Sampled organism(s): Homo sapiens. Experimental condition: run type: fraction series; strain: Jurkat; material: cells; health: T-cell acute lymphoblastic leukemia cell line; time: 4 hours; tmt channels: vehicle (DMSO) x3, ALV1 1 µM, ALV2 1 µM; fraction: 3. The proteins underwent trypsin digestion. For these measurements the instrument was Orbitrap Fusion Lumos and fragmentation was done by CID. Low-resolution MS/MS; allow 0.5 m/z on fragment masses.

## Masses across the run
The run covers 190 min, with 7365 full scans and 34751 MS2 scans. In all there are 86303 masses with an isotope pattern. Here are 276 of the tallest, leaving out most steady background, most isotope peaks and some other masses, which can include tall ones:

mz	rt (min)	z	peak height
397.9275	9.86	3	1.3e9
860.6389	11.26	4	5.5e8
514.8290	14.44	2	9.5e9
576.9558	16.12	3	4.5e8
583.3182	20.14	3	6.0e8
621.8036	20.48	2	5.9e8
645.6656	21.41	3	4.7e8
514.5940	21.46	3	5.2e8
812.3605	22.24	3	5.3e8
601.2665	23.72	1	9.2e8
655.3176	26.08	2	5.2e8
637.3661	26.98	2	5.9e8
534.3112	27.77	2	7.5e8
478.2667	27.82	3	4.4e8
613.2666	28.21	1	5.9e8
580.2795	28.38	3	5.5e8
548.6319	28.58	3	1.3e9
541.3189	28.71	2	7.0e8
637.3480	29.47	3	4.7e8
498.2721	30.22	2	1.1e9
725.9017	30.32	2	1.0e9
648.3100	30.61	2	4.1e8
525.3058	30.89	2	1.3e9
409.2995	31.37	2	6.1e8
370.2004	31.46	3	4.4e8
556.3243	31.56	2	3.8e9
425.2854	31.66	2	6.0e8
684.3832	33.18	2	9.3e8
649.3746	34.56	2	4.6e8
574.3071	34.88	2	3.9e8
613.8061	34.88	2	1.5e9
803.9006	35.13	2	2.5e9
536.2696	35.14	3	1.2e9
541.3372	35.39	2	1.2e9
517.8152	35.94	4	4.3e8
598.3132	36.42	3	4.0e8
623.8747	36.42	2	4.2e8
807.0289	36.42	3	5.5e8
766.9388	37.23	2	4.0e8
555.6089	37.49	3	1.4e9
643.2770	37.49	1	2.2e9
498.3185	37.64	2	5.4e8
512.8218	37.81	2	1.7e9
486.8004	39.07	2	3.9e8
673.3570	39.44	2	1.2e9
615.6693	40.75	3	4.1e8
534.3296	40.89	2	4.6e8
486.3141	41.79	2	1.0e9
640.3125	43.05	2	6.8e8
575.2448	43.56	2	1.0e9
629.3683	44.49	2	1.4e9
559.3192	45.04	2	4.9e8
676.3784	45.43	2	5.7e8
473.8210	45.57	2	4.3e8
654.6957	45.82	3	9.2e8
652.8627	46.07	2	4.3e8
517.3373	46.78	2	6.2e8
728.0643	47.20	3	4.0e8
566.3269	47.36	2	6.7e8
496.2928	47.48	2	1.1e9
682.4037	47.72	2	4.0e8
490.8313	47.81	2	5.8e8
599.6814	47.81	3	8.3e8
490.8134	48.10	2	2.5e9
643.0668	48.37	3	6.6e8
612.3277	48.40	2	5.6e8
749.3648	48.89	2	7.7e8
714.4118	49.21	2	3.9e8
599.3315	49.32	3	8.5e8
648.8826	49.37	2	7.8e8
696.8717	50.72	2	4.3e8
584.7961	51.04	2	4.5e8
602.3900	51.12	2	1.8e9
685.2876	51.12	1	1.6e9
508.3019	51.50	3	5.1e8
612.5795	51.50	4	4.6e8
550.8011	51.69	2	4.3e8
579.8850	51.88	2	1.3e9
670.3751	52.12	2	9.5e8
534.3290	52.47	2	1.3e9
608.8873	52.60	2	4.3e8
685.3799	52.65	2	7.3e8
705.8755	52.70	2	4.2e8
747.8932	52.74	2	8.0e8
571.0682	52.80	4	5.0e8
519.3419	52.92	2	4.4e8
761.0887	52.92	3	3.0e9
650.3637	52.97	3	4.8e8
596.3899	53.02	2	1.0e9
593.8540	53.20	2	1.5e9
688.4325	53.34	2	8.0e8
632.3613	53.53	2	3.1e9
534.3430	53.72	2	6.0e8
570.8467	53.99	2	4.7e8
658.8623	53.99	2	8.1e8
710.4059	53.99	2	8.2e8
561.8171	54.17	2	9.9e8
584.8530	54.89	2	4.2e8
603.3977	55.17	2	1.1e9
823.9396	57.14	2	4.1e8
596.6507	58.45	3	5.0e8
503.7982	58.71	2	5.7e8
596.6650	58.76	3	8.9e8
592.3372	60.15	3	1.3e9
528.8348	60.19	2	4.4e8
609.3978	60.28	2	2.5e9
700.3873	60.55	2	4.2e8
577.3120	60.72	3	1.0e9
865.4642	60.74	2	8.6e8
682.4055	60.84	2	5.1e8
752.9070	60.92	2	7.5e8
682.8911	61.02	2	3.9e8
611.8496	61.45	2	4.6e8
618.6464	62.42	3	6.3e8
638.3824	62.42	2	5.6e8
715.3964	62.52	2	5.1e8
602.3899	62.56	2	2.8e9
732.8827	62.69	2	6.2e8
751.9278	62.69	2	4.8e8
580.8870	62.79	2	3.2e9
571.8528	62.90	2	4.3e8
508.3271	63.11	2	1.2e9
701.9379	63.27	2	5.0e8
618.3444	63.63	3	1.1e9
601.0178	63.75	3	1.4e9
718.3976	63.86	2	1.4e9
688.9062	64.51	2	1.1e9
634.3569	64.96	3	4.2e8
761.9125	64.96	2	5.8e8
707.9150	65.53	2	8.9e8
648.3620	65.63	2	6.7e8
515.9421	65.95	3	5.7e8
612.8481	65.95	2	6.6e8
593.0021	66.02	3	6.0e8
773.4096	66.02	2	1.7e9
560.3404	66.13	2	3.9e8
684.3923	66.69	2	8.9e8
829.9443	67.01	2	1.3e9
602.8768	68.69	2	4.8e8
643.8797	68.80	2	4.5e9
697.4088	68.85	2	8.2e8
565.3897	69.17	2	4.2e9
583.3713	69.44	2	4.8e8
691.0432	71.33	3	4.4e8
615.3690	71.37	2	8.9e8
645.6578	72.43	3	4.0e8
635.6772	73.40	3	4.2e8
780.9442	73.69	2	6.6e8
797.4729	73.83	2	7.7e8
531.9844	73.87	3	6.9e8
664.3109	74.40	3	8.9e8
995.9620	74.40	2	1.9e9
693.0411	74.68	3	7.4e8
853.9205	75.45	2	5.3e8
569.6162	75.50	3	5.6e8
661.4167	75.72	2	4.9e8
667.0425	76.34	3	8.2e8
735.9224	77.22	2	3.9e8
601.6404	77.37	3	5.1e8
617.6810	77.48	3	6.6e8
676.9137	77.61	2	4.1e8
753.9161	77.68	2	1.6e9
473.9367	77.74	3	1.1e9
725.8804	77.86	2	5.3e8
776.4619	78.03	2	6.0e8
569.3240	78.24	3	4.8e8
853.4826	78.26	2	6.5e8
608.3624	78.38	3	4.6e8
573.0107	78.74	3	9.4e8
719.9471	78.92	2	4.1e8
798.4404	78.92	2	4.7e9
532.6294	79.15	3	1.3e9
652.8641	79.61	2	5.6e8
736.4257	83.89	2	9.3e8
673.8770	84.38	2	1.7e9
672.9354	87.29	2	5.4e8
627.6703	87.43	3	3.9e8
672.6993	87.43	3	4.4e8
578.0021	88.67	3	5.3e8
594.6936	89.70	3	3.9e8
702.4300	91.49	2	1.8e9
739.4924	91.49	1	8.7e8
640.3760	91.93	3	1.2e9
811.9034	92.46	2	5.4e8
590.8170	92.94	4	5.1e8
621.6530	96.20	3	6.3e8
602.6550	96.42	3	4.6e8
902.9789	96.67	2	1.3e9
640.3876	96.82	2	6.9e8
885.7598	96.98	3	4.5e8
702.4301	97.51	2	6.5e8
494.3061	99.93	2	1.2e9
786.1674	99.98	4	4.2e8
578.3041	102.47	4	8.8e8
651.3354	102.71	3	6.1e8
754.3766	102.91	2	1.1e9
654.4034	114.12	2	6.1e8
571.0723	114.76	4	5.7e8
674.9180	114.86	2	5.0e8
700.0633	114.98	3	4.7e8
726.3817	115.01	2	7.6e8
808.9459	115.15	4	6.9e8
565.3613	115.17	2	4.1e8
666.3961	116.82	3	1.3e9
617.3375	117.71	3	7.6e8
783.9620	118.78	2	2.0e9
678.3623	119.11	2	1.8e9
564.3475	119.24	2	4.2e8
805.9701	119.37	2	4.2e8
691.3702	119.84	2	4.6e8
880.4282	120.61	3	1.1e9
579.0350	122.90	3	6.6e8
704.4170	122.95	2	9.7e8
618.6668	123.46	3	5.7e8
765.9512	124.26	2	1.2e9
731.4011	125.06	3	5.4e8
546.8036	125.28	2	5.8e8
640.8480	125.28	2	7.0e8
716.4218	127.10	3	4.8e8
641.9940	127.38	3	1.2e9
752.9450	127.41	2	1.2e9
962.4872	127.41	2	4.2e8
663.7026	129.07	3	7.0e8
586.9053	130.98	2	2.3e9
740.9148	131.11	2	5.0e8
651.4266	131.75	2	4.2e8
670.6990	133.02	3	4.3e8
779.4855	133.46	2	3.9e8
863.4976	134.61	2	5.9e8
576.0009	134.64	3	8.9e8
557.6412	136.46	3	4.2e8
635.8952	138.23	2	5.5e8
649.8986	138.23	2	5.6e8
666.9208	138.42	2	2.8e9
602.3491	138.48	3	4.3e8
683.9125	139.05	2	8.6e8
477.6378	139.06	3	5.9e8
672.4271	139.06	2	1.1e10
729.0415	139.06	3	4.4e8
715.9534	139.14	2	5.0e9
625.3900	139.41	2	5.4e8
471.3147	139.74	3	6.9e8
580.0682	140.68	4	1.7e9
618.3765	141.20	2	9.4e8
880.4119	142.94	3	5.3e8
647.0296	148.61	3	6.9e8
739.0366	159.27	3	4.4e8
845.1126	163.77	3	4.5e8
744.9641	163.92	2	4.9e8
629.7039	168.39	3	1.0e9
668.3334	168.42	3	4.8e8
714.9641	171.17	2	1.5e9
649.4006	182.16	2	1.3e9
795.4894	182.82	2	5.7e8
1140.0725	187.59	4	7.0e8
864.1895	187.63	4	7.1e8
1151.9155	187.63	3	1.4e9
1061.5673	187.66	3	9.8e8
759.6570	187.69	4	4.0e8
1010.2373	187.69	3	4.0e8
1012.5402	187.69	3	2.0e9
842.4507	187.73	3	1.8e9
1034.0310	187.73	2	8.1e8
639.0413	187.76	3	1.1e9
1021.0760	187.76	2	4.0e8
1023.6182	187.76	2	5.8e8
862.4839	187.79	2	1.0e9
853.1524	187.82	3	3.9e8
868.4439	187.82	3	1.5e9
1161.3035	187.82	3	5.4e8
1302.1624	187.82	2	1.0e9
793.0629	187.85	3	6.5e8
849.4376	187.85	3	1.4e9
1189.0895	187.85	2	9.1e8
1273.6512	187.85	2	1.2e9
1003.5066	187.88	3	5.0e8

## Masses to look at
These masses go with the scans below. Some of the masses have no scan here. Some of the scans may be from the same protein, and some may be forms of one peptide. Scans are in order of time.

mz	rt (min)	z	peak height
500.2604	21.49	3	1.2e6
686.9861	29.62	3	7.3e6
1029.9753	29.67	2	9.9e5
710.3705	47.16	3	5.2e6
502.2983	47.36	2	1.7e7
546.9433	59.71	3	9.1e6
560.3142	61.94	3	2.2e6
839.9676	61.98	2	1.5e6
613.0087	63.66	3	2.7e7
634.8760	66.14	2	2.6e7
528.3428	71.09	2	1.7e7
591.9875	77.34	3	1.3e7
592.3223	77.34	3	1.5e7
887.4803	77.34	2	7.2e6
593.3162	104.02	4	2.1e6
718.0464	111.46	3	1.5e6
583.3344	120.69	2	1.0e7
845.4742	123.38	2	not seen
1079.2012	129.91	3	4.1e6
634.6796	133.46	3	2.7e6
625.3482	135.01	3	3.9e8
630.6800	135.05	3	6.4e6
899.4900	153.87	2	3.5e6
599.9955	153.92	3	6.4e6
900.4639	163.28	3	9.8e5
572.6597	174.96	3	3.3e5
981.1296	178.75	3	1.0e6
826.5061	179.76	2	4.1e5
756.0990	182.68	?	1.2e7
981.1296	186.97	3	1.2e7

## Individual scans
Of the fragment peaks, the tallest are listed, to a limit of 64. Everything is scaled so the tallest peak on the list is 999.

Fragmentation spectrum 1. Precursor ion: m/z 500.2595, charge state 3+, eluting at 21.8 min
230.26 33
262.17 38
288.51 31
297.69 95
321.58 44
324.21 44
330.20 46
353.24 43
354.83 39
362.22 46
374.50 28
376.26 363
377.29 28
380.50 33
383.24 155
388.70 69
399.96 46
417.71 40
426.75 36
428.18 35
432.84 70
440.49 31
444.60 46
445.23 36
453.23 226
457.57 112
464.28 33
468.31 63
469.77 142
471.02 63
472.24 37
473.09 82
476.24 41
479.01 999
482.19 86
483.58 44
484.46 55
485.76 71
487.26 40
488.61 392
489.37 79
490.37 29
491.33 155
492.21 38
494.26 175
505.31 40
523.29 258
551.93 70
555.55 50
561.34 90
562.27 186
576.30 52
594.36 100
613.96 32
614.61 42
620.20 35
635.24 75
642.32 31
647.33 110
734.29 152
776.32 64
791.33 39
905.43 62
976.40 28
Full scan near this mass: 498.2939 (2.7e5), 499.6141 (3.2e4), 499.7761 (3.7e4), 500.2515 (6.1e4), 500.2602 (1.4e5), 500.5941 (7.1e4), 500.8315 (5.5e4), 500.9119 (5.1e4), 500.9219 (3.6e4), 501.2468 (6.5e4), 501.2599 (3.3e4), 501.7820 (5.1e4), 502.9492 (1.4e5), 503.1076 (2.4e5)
Peaks accounted for:
  297.69 y3++
  324.21 b4++
  330.20 a1
  362.22 y4++
  376.26 y1
  377.29 y1 isotope
  388.70 b5++
  426.75 y5++
  453.23 b6++ or y6-H2O++
  487.26 b2-H2O
  488.61 b7++
  494.26 precursor-H2O+++
  523.29 y2
  562.27 b8++ or y8-H2O++
  594.36 y3
  647.33 b4
  776.32 b5
  905.43 b6
Possible peptides:
#1 [TMT6plex]-QM[Oxidation]AAEEAM[Oxidation]K[TMT6plex] - confident
Source protein: Double-stranded RNA-specific adenosine deaminase (ADAR, P55265)

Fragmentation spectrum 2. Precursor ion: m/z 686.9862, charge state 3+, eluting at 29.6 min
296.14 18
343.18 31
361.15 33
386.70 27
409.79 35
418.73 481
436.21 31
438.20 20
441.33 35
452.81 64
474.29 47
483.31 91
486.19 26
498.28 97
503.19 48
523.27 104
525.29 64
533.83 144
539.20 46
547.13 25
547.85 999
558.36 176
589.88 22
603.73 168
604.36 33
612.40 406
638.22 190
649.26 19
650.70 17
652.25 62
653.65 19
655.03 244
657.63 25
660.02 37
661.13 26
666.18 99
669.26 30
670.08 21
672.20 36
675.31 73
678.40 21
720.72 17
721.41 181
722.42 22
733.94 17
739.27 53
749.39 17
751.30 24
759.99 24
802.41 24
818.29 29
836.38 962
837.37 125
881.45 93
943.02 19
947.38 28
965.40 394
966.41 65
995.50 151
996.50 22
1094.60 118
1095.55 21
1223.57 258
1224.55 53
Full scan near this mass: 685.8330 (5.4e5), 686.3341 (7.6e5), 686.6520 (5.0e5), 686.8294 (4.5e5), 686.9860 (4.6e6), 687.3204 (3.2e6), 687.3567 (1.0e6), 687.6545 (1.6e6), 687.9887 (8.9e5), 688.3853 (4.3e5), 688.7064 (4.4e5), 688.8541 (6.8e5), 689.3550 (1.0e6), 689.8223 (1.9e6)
Peaks accounted for:
  418.73 y7++
  436.21 y3
  483.31 y8++
  498.28 b6++
  523.27 y4
  547.85 b7++
  558.36 b3
  589.88 y10++
  612.40 b8++
  652.25 y5
  721.41 b4
  722.42 b4 isotope
  739.27 y6
  751.30 y12++
  759.99 b11-H2O++
  836.38 y7
  837.37 y7 isotope
  881.45 b5
  947.38 y8-H2O
  965.40 y8
  966.41 y8 isotope
  995.50 b6
  996.50 b6 isotope
  1094.60 b7
  1095.55 b7 isotope
  1223.57 b8
  1224.55 b8 isotope
Possible peptides:
#1 [TMT6plex]-NTIYC[Carbamidomethyl]NVEPSESNM[Oxidation]R - confident
Source protein: Mediator of RNA polymerase II transcription subunit 12 (MED12, Q93074)

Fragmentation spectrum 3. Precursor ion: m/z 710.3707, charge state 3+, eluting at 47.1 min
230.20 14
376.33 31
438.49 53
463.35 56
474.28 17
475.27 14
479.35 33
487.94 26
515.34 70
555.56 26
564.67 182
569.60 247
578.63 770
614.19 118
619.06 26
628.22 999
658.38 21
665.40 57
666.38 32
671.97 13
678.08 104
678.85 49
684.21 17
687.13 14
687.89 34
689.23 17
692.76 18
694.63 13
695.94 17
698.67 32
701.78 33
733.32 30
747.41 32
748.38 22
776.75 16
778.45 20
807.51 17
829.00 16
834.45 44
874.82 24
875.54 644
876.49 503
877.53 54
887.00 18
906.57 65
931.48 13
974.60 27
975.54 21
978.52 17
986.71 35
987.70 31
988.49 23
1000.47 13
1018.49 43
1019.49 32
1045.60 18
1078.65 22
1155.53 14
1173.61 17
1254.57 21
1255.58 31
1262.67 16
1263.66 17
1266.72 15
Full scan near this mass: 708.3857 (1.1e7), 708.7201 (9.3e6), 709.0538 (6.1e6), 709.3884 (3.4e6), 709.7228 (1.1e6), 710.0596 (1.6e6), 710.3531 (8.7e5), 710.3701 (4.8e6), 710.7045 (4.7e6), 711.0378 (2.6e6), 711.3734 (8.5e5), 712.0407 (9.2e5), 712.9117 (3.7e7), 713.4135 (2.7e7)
Peaks accounted for:
  376.33 y1
  438.49 y6++
  463.35 y2
  474.28 b2
  487.94 y7++
  569.60 b8-H2O++
  578.63 b8++
  628.22 b9++
  665.40 y4
  666.38 y4 isotope
  747.41 b4
  875.54 y6
  931.48 b6
  974.60 y7
  1018.49 b7
  1019.49 b7 isotope
  1155.53 b8
  1254.57 b9
Possible peptides:
#1 [TMT6plex]-EDC[Carbamidomethyl]LPSSHVPISDSK[TMT6plex] - confident
Source protein: Ras association domain-containing protein 4 (RASSF4, Q9H2L5)

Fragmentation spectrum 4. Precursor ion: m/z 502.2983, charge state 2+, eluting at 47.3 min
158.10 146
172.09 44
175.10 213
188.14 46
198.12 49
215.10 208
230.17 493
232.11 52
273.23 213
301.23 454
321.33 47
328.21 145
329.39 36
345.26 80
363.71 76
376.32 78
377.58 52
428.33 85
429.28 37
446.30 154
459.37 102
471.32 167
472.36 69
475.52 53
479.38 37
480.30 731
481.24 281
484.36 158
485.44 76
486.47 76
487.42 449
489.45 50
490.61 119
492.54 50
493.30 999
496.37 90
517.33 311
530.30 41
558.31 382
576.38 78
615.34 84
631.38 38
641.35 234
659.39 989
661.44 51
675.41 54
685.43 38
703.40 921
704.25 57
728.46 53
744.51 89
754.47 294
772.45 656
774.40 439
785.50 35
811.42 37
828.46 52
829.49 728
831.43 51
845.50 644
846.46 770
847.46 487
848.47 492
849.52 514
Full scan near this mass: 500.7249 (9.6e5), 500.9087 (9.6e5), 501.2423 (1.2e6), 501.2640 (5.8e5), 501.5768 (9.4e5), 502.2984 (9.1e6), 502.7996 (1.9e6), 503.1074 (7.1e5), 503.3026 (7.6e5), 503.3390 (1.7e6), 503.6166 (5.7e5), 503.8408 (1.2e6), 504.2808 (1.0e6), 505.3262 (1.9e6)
Peaks accounted for:
  158.10 y1-NH3
  175.10 y1
  215.10 y2-NH3
  232.11 y2
  273.23 a1
  301.23 b1
  328.21 y3-NH3
  345.26 y3
  428.33 y4-H2O
  446.30 y4
  459.37 a2
  487.42 b2
  493.30 precursor-H2O++
  517.33 y5
  530.30 a3
  558.31 b3
  631.38 a4
  641.35 b4-H2O
  659.39 b4
  685.43 y6-H2O
  703.40 y6
  704.25 y6 isotope
  744.51 a5
  754.47 b5-H2O
  772.45 b5
  811.42 b6-H2O
  829.49 b6
Possible peptides:
#1 [TMT6plex]-AWATIGR - confident
Source protein: Tonsoku-like protein (TONSL, Q96HA7)

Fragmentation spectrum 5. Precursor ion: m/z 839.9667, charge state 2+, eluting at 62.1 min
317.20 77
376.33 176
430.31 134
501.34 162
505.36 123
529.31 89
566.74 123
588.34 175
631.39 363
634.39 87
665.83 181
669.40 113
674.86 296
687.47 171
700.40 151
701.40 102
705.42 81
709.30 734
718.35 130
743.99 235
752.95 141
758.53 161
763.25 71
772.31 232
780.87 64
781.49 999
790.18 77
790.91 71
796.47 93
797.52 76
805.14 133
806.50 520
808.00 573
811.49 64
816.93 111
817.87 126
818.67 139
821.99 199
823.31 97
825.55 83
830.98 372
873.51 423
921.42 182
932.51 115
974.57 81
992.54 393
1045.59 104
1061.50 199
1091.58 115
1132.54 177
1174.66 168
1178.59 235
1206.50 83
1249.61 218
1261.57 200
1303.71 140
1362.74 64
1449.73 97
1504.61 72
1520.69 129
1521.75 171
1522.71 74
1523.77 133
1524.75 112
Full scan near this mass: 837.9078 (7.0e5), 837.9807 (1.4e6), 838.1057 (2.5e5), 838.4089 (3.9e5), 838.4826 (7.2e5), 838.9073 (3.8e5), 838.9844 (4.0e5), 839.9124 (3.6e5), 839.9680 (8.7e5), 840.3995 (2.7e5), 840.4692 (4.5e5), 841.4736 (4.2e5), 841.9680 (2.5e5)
Peaks accounted for:
  317.20 b1
  376.33 y1
  430.31 b2
  501.34 b3
  505.36 y2
  588.34 b4
  634.39 y3
  669.40 b5-H2O
  687.47 b5
  705.42 y4
  758.53 b6
  806.50 y5
  830.98 precursor-H2O++
  873.51 b7
  921.42 y6
  974.57 b8
  992.54 y7
  1045.59 b9
  1091.58 y8
  1174.66 b10
  1178.59 y9
  1249.61 y10
  1303.71 b11
  1362.74 y11
Possible peptides:
#1 [TMT6plex]-SIASVADTAEEK[TMT6plex] - confident
Source protein: Importin-5 (IPO5, O00410)

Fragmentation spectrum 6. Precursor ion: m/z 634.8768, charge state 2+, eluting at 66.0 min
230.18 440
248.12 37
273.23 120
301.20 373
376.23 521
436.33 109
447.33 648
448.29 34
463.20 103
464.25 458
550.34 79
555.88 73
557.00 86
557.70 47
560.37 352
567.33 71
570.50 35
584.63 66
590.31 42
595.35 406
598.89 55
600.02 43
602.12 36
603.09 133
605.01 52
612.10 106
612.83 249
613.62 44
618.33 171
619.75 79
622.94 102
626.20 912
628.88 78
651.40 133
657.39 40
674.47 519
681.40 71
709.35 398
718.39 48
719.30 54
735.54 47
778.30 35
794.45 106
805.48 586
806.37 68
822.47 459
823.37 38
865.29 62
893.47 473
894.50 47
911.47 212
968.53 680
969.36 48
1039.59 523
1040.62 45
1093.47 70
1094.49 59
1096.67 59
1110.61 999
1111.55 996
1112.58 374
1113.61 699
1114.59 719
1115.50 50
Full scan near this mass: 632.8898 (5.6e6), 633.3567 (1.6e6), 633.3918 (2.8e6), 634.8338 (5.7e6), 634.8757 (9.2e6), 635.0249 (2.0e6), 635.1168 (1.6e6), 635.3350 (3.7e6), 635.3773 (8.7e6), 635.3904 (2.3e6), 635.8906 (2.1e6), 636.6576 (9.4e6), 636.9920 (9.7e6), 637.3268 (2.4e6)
Peaks accounted for:
  273.23 a1
  301.20 b1
  376.23 y1
  436.33 a2
  447.33 y2
  448.29 y2 isotope
  464.25 b2
  560.37 y3
  567.33 a3
  595.35 b3
  626.20 precursor-H2O++
  657.39 y4-NH3
  674.47 y4
  681.40 a4
  709.35 b4
  794.45 a5
  805.48 y5
  806.37 y5 isotope
  822.47 b5
  823.37 b5 isotope
  893.47 b6
  894.50 b6 isotope
  968.53 y6
  969.36 y6 isotope
Possible peptides:
#1 [TMT6plex]-AYMNLAK[TMT6plex] - confident
Source protein: Mediator of RNA polymerase II transcription subunit 12 (MED12, Q93074)

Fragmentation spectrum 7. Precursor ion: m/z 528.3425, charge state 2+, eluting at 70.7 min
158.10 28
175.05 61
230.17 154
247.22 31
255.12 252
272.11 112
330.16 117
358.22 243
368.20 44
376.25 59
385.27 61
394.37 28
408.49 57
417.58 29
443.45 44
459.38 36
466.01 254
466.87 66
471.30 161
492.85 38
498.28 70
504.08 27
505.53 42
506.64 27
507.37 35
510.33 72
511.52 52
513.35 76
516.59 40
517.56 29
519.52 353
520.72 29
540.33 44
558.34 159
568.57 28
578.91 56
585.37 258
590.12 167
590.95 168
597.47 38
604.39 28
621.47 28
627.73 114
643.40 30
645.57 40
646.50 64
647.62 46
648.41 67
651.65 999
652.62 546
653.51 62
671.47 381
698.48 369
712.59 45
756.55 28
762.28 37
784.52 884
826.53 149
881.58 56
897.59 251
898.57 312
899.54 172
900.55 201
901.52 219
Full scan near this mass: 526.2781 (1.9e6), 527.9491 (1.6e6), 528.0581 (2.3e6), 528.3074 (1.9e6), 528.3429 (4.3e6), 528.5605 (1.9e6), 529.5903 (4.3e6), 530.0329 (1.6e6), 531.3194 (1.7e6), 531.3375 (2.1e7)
Peaks accounted for:
  158.10 y1-NH3
  175.05 y1
  255.12 y2-NH3
  272.11 y2
  330.16 a1
  358.22 b1
  368.20 y3-NH3
  385.27 y3
  471.30 b2
  498.28 y4
  519.52 precursor-H2O++
  540.33 b3-H2O
  558.34 b3
  585.37 y5
  643.40 a4
  671.47 b4
  698.48 y6
  756.55 a5
  784.52 b5
  881.58 b6
Possible peptides:
#1 [TMT6plex]-QLSLLPR - possible
#2 [TMT6plex]-QLSILPR - possible
These differ only by I and L, which have the same mass.
Source protein: Spliceosome associated factor 3, U4/U6 recycling protein (SART3, Q15020) (or a close relative)

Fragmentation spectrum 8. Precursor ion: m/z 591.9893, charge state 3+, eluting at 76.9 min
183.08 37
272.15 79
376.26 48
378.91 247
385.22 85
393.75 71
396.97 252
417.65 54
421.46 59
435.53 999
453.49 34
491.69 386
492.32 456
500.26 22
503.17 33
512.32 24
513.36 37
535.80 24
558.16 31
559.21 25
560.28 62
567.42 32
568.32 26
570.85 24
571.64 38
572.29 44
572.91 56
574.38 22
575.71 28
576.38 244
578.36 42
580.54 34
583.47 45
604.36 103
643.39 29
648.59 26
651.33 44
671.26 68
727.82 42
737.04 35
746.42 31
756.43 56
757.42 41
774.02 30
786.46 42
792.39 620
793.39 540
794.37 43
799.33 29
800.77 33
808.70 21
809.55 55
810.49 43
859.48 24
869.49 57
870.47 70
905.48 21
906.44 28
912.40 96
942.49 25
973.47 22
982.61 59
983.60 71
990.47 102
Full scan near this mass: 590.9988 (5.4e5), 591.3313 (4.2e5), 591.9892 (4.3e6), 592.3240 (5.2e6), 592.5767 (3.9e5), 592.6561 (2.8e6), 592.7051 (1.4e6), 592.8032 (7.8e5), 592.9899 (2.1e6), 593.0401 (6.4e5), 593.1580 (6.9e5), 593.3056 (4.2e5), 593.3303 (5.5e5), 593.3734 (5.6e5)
Peaks accounted for:
  378.91 b6++
  396.97 y7++
  435.53 b7++
  491.69 b8++
  512.32 b4
  567.42 y5
  583.47 y10++
  604.36 b10++
  756.43 b6
  792.39 y7
  869.49 b7
  905.48 y8
  982.61 b8
Possible peptides:
#1 [TMT6plex]-APGGPM[Oxidation]LLPQTYGAR - confident
Source protein: Spliceosome associated factor 3, U4/U6 recycling protein (SART3, Q15020)

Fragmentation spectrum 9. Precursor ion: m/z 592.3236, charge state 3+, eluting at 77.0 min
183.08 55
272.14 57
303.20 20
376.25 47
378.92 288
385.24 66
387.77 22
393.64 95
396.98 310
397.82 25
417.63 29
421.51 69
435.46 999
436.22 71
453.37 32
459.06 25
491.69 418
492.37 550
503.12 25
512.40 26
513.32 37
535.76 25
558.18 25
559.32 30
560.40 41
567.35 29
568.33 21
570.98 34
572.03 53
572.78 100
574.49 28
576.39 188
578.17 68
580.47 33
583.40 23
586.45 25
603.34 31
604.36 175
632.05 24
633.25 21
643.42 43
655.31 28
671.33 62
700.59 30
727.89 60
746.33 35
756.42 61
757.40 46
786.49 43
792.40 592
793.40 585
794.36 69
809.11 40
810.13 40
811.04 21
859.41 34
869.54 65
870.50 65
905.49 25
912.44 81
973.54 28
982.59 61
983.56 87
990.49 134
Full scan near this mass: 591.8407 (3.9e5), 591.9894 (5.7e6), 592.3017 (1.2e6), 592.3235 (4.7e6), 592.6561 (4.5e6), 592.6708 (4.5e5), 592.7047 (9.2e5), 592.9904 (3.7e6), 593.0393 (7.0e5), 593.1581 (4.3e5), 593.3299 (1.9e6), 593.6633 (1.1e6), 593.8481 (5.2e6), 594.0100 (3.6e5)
Peaks accounted for:
  303.20 y3
  378.92 b6++
  396.98 y7++
  435.46 b7++
  453.37 y8++
  491.69 b8++
  512.40 b4
  567.35 y5
  583.40 y10++
  604.36 b10++
  632.05 y11++
  756.42 b6
  792.40 y7
  869.54 b7
  905.49 y8
  982.59 b8
Possible peptides:
#1 [TMT6plex]-APGGPM[Oxidation]LLPQTYGAR at M+1 - confident
Source protein: Spliceosome associated factor 3, U4/U6 recycling protein (SART3, Q15020)

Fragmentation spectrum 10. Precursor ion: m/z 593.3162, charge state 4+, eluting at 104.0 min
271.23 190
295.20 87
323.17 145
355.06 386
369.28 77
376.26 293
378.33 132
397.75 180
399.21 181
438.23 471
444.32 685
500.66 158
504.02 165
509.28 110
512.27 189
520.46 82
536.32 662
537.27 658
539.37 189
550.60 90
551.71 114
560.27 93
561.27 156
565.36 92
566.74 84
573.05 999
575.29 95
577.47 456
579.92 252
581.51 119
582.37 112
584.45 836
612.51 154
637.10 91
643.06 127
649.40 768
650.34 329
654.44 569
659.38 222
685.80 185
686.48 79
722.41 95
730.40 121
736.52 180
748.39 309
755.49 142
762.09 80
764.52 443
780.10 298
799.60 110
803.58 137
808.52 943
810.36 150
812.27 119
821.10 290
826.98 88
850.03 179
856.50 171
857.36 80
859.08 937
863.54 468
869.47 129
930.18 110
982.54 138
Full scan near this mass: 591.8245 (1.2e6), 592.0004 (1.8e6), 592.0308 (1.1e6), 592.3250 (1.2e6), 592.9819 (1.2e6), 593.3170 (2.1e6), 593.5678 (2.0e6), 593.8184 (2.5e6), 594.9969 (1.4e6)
Peaks accounted for:
  295.20 y2-NH3
  399.21 y3
  444.32 b2
  512.27 y4
  520.46 y13+++
  573.05 y15+++
  612.51 y10++
  643.06 b10++ or y17+++
  654.44 b4
  659.38 y5
  685.80 y11++
  730.40 y6
  736.52 y12++
  755.49 b5
  764.52 b12++
  780.10 y13++
  808.52 y14++
  821.10 b13++
  856.50 b14++
  859.08 y15++
  930.18 b15++
  982.54 b8-H2O
Possible peptides:
#1 [TMT6plex]-TLPLTGSTFHDQIAM[Oxidation]LSHR - confident
Source protein: Double-stranded RNA-specific adenosine deaminase (ADAR, P55265)

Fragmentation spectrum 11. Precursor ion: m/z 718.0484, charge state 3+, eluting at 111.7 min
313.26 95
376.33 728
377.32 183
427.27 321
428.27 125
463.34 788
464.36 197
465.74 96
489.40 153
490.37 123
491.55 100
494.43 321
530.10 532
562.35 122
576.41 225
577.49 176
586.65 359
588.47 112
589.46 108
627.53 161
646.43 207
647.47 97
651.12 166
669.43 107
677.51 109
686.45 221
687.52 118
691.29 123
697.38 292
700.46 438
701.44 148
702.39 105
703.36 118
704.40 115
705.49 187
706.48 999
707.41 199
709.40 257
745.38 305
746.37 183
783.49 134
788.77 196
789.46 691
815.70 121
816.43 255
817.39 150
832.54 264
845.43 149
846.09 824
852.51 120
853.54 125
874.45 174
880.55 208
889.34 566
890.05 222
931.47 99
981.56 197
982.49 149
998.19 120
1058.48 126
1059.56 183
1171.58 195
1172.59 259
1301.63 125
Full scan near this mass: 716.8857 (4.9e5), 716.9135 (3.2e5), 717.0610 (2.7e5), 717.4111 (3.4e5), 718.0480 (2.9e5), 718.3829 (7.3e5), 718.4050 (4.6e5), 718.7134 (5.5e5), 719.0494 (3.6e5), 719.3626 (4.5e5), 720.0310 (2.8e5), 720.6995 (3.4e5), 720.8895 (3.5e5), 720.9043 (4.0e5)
Peaks accounted for: none made
Possible peptides: not identified

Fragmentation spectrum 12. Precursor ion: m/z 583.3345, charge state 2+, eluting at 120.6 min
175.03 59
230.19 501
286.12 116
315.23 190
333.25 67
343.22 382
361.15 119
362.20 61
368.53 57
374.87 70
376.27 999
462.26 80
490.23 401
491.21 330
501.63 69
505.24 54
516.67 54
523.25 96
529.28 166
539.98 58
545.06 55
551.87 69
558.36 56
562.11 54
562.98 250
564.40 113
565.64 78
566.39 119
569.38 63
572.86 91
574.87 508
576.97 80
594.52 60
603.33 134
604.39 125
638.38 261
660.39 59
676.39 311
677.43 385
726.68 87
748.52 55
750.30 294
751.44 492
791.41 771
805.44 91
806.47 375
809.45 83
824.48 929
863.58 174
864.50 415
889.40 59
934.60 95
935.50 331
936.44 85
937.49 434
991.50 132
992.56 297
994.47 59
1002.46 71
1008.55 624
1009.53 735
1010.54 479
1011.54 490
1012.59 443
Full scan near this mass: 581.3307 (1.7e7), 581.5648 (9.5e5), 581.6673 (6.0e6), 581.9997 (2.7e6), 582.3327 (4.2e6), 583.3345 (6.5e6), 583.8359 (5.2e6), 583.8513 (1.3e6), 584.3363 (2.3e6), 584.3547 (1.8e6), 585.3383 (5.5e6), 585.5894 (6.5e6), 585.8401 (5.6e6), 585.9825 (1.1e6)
Peaks accounted for:
  175.03 y1
  286.12 y3-NH3
  333.25 a1
  361.15 b1
  462.26 a2
  490.23 b2
  603.33 b3
  676.39 y6
  750.30 b4
  805.44 y7
  863.58 b5
  934.60 b6
  991.50 b7
Possible peptides:
#1 [TMT6plex]-MELFLAGR - probable
Source protein: L-xylulose reductase (DCXR, Q7Z4W1)

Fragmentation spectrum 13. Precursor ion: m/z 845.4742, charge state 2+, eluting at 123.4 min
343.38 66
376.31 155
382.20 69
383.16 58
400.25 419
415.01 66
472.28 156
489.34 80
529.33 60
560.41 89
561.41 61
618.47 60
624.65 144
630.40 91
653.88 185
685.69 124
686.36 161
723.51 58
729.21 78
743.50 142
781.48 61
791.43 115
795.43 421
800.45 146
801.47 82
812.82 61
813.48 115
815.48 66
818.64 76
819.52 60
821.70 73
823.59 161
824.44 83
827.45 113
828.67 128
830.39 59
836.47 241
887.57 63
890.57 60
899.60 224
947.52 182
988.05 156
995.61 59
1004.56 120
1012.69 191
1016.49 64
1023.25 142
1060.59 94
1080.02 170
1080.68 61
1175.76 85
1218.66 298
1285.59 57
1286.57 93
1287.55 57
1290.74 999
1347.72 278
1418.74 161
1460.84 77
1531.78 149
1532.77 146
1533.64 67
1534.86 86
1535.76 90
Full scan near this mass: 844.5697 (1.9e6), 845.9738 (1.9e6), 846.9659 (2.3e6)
Peaks accounted for:
  343.38 b1
  382.20 y3-H2O
  400.25 y3
  472.28 b2
  529.33 b3
  630.40 b4
  743.50 b5
  791.43 y6
  800.45 b6
  801.47 b6 isotope
  836.47 precursor-H2O++
  890.57 y7
  899.60 b7
  947.52 y8
  995.61 b8-NH3
  1012.69 b8
  1060.59 y9
  1175.76 b9
  1218.66 y11
  1290.74 b10
  1347.72 y12
  1418.74 b11
Possible peptides:
#1 [TMT6plex]-IEGTLGVLYDQPR - confident
Source protein: Mediator of RNA polymerase II transcription subunit 12 (MED12, Q93074)

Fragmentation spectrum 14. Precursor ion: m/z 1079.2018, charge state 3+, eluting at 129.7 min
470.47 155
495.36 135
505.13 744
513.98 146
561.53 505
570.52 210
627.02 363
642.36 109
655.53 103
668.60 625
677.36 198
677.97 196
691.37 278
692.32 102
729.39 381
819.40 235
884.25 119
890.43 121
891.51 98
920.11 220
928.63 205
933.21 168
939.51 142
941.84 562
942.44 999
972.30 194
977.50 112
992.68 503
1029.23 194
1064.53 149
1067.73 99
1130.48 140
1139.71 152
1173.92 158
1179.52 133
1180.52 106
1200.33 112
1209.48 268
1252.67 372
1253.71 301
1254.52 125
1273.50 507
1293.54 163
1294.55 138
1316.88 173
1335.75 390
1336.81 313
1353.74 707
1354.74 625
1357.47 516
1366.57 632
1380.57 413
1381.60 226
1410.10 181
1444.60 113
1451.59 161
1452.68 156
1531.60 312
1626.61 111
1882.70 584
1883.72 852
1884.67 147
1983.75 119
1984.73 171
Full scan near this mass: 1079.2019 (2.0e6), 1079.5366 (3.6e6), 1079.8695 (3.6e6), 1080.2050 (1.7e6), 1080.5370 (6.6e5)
Peaks accounted for:
  470.47 b6++
  495.36 b2
  505.13 y5
  513.98 b7++
  570.52 b8++
  627.02 b9++
  642.36 b3
  677.36 b10++
  691.37 y7
  692.32 y7 isotope
  729.39 b4
  819.40 y8
  890.43 y9
  928.63 b15++
  939.51 b6
  941.84 y19++
  972.30 b16++
  977.50 y10
  992.68 y20++
  1029.23 b17++
  1064.53 y11
  1130.48 b19++
  1139.71 b8
  1173.92 b20++
  1179.52 y12
  1180.52 y12 isotope
  1209.48 b21++
  1252.67 b9
  1253.71 b9 isotope
  1273.50 b22++
  1293.54 y13
  1294.55 y13 isotope
  1316.88 b23++
  1335.75 b10-H2O
  1336.81 b10-H2O isotope
  1353.74 b10
  1354.74 b10 isotope
  1366.57 b24++
  1380.57 y14
  1381.60 y14 isotope
  1410.10 b25++
  1444.60 b26-NH3++ or b26-H2O++
  1451.59 y15
  1452.68 y15 isotope
  1531.60 b28++
  1882.70 y19
  1983.75 y20
  1984.73 y20 isotope
Possible peptides:
#1 [TMT6plex]-QHFSPLSLLTPC[Carbamidomethyl]SSASNDSSAQSVSSGVR - confident
Source protein: Ankyrin repeat domain-containing protein 17 (ANKRD17, O75179)

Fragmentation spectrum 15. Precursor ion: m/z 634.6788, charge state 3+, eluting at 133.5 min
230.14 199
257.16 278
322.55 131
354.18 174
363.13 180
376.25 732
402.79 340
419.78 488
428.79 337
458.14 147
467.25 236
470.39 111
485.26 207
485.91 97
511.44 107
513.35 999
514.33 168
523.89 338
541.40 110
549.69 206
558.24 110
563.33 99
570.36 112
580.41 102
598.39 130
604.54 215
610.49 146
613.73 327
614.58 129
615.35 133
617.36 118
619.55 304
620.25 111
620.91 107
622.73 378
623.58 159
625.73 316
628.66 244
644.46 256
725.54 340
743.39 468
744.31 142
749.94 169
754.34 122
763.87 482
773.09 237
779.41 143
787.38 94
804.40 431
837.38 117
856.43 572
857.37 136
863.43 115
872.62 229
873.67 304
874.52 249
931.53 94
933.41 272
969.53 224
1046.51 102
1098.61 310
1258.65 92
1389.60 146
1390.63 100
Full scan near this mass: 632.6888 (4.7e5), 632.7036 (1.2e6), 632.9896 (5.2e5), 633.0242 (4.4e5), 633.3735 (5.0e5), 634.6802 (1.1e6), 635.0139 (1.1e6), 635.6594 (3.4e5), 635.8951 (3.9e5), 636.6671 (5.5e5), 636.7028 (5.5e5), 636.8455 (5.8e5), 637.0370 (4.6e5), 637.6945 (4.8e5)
Peaks accounted for:
  257.16 y2++
  376.25 y1
  402.79 y4++
  419.78 b6-H2O++
  428.79 b6++
  467.25 y5++
  485.26 b7++
  513.35 y2
  514.33 y2 isotope
  523.89 y6++
  549.69 b8++
  580.41 y7++
  620.91 b9-H2O++
  628.66 precursor-H2O+++
  644.46 y3
  743.39 b5
  744.31 b5 isotope
  763.87 b11++
  779.41 y11++
  787.38 y4-NH3
  804.40 y4
  856.43 b6
  857.37 b6 isotope
  933.41 y5
  969.53 b7
  1046.51 y6
  1098.61 b8
  1258.65 b9
  1389.60 b10
  1390.63 b10 isotope
Possible peptides:
#1 [TMT6plex]-S[Formyl]PVTTLLEC[Carbamidomethyl]MHK[TMT6plex] - probable
Source protein: Double-stranded RNA-specific adenosine deaminase (ADAR, P55265)

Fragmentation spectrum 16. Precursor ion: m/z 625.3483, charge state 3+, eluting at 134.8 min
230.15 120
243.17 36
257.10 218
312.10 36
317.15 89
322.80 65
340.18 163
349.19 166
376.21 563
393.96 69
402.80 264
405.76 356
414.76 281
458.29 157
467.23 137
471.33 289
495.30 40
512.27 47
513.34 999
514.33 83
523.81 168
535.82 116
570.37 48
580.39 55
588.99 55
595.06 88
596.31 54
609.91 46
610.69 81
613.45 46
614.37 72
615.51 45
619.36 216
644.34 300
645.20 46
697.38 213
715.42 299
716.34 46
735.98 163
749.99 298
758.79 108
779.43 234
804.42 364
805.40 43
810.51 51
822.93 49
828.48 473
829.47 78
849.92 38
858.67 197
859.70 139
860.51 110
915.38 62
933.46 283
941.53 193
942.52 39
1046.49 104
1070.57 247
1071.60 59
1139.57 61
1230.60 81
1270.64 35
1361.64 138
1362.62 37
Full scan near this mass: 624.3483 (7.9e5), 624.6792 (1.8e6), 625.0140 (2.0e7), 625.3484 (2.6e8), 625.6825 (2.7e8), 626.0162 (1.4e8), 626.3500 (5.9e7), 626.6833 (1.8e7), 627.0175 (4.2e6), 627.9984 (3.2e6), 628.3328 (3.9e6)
Relative to scan 15, this peptide measures about 27.99 Da lighter. Recurring here: scan 15's y4, y4++, y5, y5++, y6, y6++, y7++ and y11++. Shifted by that mass, divided by the ion's charge: that scan's b5 to 715.42, b6 to 828.48, b6++ to 414.76, b7 to 941.53, b7++ to 471.33.
Peaks accounted for:
  257.10 y2++ or b3++
  317.15 b1
  322.80 y3++
  376.21 y1
  402.80 y4++
  405.76 b6-H2O++
  414.76 b6++
  467.23 y5++
  471.33 b7++
  513.34 y2 or b3
  523.81 y6++
  535.82 b8++
  580.39 y7++
  596.31 b4-H2O
  614.37 b4
  619.36 precursor-H2O+++
  644.34 y3
  645.20 y3 isotope
  697.38 b5-H2O
  715.42 b5
  716.34 b5 isotope
  749.99 b11++
  779.43 y11++
  804.42 y4
  805.40 y4 isotope
  810.51 b6-H2O
  828.48 b6
  829.47 b6 isotope
  915.38 y5-H2O
  933.46 y5
  941.53 b7
  942.52 b7 isotope
  1046.49 y6
  1070.57 b8
  1071.60 b8 isotope
  1230.60 b9
  1361.64 b10 or y9
Possible peptides:
#1 [TMT6plex]-SPVTTLLEC[Carbamidomethyl]MHK[TMT6plex] - confident
Source protein: Double-stranded RNA-specific adenosine deaminase (ADAR, P55265)

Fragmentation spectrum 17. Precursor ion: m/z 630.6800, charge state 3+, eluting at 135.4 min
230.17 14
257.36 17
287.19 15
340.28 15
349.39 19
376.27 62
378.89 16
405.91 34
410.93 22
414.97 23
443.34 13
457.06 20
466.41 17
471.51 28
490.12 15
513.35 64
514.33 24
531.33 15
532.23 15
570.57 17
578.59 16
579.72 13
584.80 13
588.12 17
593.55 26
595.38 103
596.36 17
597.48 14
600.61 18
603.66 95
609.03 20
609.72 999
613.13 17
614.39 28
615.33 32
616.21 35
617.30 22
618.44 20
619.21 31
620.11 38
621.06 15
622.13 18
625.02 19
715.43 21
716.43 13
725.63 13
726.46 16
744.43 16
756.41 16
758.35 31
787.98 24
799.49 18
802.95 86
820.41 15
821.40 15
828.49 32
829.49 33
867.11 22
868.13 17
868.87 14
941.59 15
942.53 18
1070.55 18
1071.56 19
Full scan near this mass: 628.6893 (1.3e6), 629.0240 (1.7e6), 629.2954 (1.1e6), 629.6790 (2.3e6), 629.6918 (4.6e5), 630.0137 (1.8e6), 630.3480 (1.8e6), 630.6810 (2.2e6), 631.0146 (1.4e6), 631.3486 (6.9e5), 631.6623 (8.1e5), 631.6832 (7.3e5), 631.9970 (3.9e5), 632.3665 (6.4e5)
Against scan 16, the neutral mass is about 16.00 Da heavier. The peaks in common include scan 16's b4, b5, b6, b6++, b7++ and y1. Moved by the same mass, divided by the ion's charge: that scan's b11++ to 758.35, y4++ to 410.93.
Peaks accounted for:
  376.27 y1
  405.91 b6-H2O++
  410.93 y4++
  414.97 b6++
  471.51 b7++
  614.39 b4
  715.43 b5
  758.35 b11++
  828.49 b6
Possible peptides:
#1 [TMT6plex]-SPVTTLLEC[Carbamidomethyl]M[Oxidation]HK[TMT6plex] - probable
Source protein: Double-stranded RNA-specific adenosine deaminase (ADAR, P55265)

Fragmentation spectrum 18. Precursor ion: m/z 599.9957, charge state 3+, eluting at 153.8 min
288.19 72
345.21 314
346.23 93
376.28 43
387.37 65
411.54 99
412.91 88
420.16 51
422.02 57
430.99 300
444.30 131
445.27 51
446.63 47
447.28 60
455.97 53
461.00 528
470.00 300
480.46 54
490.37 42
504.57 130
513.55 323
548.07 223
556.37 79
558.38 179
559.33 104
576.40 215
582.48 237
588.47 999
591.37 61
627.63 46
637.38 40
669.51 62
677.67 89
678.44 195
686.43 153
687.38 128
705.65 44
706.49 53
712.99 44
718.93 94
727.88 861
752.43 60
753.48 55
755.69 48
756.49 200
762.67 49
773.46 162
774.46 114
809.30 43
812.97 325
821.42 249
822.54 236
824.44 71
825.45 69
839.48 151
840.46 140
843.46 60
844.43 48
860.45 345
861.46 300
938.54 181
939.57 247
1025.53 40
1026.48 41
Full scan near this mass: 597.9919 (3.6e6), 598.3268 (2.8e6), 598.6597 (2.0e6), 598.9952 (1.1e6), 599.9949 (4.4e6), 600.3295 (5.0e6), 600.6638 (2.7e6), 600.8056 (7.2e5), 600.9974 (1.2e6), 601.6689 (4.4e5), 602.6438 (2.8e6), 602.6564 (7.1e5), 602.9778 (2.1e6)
Peaks accounted for:
  288.19 y2
  345.21 y3
  387.37 y7++
  430.99 y8++
  444.30 y4
  445.27 y4 isotope
  470.00 b6++
  480.46 y9++
  490.37 b2
  513.55 b7++
  558.38 y5
  637.38 b3
  686.43 y6
  752.43 b4
  773.46 y7
  821.42 b5-H2O
  839.48 b5
  843.46 y8-NH3
  860.45 y8
  938.54 b6
  1025.53 b7
Possible peptides:
#1 [TMT6plex]-FLFDSVSSQNVGLR - confident
Source protein: Importin-5 (IPO5, O00410)

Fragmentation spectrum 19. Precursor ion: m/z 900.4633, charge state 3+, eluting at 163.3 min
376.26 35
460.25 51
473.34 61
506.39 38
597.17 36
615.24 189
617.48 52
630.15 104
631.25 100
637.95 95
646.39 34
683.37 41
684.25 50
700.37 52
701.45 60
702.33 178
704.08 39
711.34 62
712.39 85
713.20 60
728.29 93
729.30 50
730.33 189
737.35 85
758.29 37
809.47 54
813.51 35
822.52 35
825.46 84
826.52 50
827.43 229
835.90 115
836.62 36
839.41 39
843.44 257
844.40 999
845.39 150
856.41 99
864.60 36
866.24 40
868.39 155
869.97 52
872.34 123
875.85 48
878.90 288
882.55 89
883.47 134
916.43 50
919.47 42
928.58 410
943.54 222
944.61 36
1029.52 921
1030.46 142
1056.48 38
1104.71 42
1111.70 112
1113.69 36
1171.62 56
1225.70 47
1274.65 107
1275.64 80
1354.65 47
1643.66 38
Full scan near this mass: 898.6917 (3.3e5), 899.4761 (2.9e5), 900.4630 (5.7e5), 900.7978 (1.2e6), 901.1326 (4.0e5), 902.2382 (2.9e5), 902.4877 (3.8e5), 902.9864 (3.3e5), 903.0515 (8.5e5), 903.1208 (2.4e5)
Peaks accounted for:
  460.25 y4
  630.15 y11++
  646.39 y5
  712.39 b12-H2O++
  730.33 y6-NH3 or a5
  758.29 b5
  813.51 b14-H2O++
  822.52 b14++
  835.90 y15++
  844.40 y7
  845.39 y7 isotope
  869.97 b15-H2O++
  878.90 b15++
  883.47 y16-H2O++
  916.43 b7
  919.47 b16-H2O++
  928.58 b16++
  943.54 y8
  944.61 y8 isotope
  1029.52 b8
  1030.46 b8 isotope
  1056.48 y9
  1111.70 b19-H2O++
  1171.62 y10
  1225.70 b10
  1354.65 b11
  1643.66 b14
Possible peptides:
#1 [TMT6plex]-VENGEGTIPVESSDIVPTWDGIR - confident
Source protein: Double-stranded RNA-specific adenosine deaminase (ADAR, P55265)

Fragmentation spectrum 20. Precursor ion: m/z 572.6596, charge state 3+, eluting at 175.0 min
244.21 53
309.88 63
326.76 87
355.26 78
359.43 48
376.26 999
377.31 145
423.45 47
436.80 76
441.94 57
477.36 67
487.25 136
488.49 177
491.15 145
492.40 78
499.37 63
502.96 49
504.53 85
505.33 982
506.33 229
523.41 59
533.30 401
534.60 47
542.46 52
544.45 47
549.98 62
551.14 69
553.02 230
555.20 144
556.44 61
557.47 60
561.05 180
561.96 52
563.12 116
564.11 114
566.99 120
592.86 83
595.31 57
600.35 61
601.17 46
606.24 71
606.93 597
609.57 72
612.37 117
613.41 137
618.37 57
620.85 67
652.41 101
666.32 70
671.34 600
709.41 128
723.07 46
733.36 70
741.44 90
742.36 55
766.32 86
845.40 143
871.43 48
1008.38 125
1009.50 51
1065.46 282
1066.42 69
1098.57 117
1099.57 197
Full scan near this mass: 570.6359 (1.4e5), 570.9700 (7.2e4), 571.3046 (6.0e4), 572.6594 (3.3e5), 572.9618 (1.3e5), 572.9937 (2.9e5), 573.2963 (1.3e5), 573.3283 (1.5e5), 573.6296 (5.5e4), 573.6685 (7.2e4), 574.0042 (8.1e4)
Peaks accounted for:
  309.88 y3++
  376.26 y1
  377.31 y1 isotope
  487.25 y2-H2O
  488.49 y6++
  499.37 b5
  505.33 y2
  506.33 y2 isotope
  549.98 b10++
  553.02 y7++
  566.99 precursor-H2O+++
  609.57 y8++
  612.37 b6
  618.37 y3
  671.34 b12++
  733.36 y4
  741.44 b7
  742.36 b7 isotope
  766.32 y11++
  1098.57 b10
Possible peptides:
#1 NASILLEELDLEK[TMT6plex] - confident
Source protein: Ankyrin repeat domain-containing protein 17 (ANKRD17, O75179)

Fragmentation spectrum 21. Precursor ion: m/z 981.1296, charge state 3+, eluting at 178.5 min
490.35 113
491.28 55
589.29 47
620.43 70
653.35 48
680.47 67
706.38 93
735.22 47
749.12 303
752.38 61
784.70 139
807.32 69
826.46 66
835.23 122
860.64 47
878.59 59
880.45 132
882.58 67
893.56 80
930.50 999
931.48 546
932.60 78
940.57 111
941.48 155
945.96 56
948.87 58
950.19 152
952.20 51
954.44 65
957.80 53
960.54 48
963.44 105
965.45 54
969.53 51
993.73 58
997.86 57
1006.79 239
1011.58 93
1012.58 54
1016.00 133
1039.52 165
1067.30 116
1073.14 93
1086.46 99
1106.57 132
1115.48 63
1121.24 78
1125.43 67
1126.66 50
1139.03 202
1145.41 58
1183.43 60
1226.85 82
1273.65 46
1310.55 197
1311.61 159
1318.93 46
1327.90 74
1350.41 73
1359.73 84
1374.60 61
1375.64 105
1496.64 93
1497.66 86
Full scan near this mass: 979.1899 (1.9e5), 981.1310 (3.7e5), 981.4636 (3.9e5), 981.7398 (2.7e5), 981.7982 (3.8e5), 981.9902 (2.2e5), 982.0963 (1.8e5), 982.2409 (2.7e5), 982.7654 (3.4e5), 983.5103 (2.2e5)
Peaks accounted for:
  490.35 y4
  620.43 b4
  749.12 b11++
  784.70 b12++
  835.23 b13++
  880.45 y15++
  882.58 b6
  930.50 y8
  931.48 y8 isotope
  950.19 b15++
  1006.79 b16++
  1011.58 b7
  1012.58 b7 isotope
  1226.85 b20++
  1273.65 y11
  1310.55 b10
  1311.61 b10 isotope
  1374.60 y12
  1496.64 b11
  1497.66 b11 isotope
Possible peptides:
#1 [TMT6plex]-AGYVDFENGQWATDDIPDDLN[Deamidated]SIR - probable
Source protein: Double-stranded RNA-specific adenosine deaminase (ADAR, P55265)

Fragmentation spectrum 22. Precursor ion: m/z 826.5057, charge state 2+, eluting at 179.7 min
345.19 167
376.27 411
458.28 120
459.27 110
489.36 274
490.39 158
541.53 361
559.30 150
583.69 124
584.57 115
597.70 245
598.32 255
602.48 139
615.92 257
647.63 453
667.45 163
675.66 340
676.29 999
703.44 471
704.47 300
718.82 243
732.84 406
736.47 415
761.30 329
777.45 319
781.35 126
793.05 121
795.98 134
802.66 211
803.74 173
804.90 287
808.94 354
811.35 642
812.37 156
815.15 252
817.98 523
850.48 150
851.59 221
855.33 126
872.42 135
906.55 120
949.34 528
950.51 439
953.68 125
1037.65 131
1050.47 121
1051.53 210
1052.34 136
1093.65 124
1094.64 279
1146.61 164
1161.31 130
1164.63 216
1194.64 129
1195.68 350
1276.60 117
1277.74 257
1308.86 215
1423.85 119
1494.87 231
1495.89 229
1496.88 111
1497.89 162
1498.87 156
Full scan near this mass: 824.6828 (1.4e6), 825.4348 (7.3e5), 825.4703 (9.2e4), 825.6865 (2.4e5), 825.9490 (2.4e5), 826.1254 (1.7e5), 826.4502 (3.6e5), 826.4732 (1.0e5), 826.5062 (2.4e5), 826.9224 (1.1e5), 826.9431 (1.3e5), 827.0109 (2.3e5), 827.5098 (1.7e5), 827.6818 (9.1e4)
Peaks accounted for:
  345.19 b1
  376.27 y1
  458.28 b2
  489.36 y2
  559.30 b3
  598.32 b4-H2O
  602.48 y3
  703.44 y4
  802.66 y5
  850.48 b6
  949.34 b7 or y6
  1050.47 b8
  1093.65 y8
  1194.64 y9
  1276.60 b10
Possible peptides:
#1 [TMT6plex]-DLTGSFVTILK[TMT6plex] - confident
Source protein: AP-4 complex subunit epsilon-1 (AP4E1, Q9UPM8)

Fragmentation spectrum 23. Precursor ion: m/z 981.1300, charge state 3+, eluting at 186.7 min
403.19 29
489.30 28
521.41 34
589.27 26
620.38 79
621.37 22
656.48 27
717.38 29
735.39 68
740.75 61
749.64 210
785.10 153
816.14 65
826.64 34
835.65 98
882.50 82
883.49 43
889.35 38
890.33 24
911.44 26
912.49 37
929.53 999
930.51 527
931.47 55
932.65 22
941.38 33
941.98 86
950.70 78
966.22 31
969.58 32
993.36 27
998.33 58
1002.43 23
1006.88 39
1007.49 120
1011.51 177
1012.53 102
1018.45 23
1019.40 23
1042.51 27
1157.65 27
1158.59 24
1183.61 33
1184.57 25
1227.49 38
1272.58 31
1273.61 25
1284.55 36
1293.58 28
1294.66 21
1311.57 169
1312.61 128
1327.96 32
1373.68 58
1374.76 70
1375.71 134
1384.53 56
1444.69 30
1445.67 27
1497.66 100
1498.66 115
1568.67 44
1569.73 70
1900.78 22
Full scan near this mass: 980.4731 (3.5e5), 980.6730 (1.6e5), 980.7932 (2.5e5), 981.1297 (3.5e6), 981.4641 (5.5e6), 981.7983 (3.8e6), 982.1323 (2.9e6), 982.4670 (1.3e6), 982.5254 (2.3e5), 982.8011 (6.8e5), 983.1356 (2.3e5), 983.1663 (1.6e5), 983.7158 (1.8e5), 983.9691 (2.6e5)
Same precursor as scan 21, but 8 min later. A modification may sit on another residue here, which would move the fragments between the two sites. Shared peaks include scan 21's b4, b6, b7, b12++, b13++ and b16++.
Peaks accounted for:
  489.30 y4
  521.41 b3
  620.38 b4
  621.37 b4 isotope
  735.39 b5
  749.64 b11++
  785.10 b12++
  816.14 y14++
  835.65 b13++
  882.50 b6
  883.49 b6 isotope
  911.44 y8-H2O
  912.49 y8-NH3
  929.53 y8
  930.51 y8 isotope
  941.38 b15-H2O++
  966.22 y17++
  1006.88 b16++
  1011.51 b7
  1012.53 b7 isotope
  1042.51 y9
  1157.65 y10
  1158.59 y10 isotope
  1183.61 b9
  1184.57 b9 isotope
  1272.58 y11
  1273.61 y11 isotope
  1293.58 b10-H2O
  1311.57 b10
  1312.61 b10 isotope
  1373.68 y12
  1444.69 y13
  1445.67 y13 isotope
  1497.66 b11
  1498.66 b11 isotope
  1568.67 b12
Possible peptides:
#1 [TMT6plex]-AGYVDFEN[Deamidated]GQWATDDIPDDLNSIR - probable
Source protein: Double-stranded RNA-specific adenosine deaminase (ADAR, P55265)

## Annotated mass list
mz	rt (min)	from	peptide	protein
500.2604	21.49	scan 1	[TMT6plex]-QM[Oxidation]AAEEAM[Oxidation]K[TMT6plex]	ADAR
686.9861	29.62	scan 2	[TMT6plex]-NTIYC[Carbamidomethyl]NVEPSESNM[Oxidation]R	MED12
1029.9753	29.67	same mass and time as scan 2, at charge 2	[TMT6plex]-NTIYC[Carbamidomethyl]NVEPSESNM[Oxidation]R	MED12
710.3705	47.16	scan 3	[TMT6plex]-EDC[Carbamidomethyl]LPSSHVPISDSK[TMT6plex]	RASSF4
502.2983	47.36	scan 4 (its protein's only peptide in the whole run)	[TMT6plex]-AWATIGR	TONSL (rests on one peptide)
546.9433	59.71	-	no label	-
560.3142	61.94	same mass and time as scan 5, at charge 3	[TMT6plex]-SIASVADTAEEK[TMT6plex]	IPO5
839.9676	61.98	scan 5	[TMT6plex]-SIASVADTAEEK[TMT6plex]	IPO5
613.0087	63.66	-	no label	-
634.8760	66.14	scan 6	[TMT6plex]-AYMNLAK[TMT6plex]	MED12
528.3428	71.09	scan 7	[TMT6plex]-QLSLLPR (I or L uncertain)	SART3 (or a close relative)
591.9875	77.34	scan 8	[TMT6plex]-APGGPM[Oxidation]LLPQTYGAR	SART3
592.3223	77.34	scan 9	[TMT6plex]-APGGPM[Oxidation]LLPQTYGAR at M+1	SART3
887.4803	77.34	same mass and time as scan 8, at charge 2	[TMT6plex]-APGGPM[Oxidation]LLPQTYGAR	SART3
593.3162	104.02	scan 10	[TMT6plex]-TLPLTGSTFHDQIAM[Oxidation]LSHR	ADAR
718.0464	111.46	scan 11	no label	-
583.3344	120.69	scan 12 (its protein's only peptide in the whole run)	[TMT6plex]-MELFLAGR	DCXR (rests on one peptide)
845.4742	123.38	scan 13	[TMT6plex]-IEGTLGVLYDQPR	MED12
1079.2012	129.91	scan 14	[TMT6plex]-QHFSPLSLLTPC[Carbamidomethyl]SSASNDSSAQSVSSGVR	ANKRD17
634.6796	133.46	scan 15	[TMT6plex]-S[Formyl]PVTTLLEC[Carbamidomethyl]MHK[TMT6plex]	ADAR
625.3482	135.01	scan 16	[TMT6plex]-SPVTTLLEC[Carbamidomethyl]MHK[TMT6plex]	ADAR
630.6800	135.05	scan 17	[TMT6plex]-SPVTTLLEC[Carbamidomethyl]M[Oxidation]HK[TMT6plex]	ADAR
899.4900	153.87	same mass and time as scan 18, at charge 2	[TMT6plex]-FLFDSVSSQNVGLR	IPO5
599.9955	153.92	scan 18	[TMT6plex]-FLFDSVSSQNVGLR	IPO5
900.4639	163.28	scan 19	[TMT6plex]-VENGEGTIPVESSDIVPTWDGIR	ADAR
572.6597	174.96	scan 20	NASILLEELDLEK[TMT6plex]	ANKRD17
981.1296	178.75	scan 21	[TMT6plex]-AGYVDFENGQWATDDIPDDLN[Deamidated]SIR	ADAR
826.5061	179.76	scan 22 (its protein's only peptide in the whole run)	[TMT6plex]-DLTGSFVTILK[TMT6plex]	AP4E1 (rests on one peptide)
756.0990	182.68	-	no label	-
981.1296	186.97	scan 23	[TMT6plex]-AGYVDFEN[Deamidated]GQWATDDIPDDLNSIR	ADAR

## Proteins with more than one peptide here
- Scans 1, 10, 15, 16, 17, 19, 21 and 23: 5 peptides of Double-stranded RNA-specific adenosine deaminase (ADAR, P55265). These scans cover residues 444-467, 614-625, 670-678, 832-850 and 1004-1026 of its 1226 residues.
- Scans 2, 6 and 13: 3 peptides of Mediator of RNA polymerase II transcription subunit 12 (MED12, Q93074). These scans cover residues 718-730, 1002-1016 and 1612-1618 of its 2177 residues.
- Scans 5 and 18: 2 peptides of Importin-5 (IPO5, O00410). These scans cover residues 135-148 and 515-526 of its 1097 residues.
- Scans 7, 8 and 9: 2 peptides of Spliceosome associated factor 3, U4/U6 recycling protein (SART3, Q15020). These scans cover residues 892-906 and 912-918 of its 963 residues. 1 of the peptides could also come from a close relative.
- Scans 14 and 20: 2 peptides of Ankyrin repeat domain-containing protein 17 (ANKRD17, O75179). These scans cover residues 1455-1467 and 2370-2398 of its 2603 residues.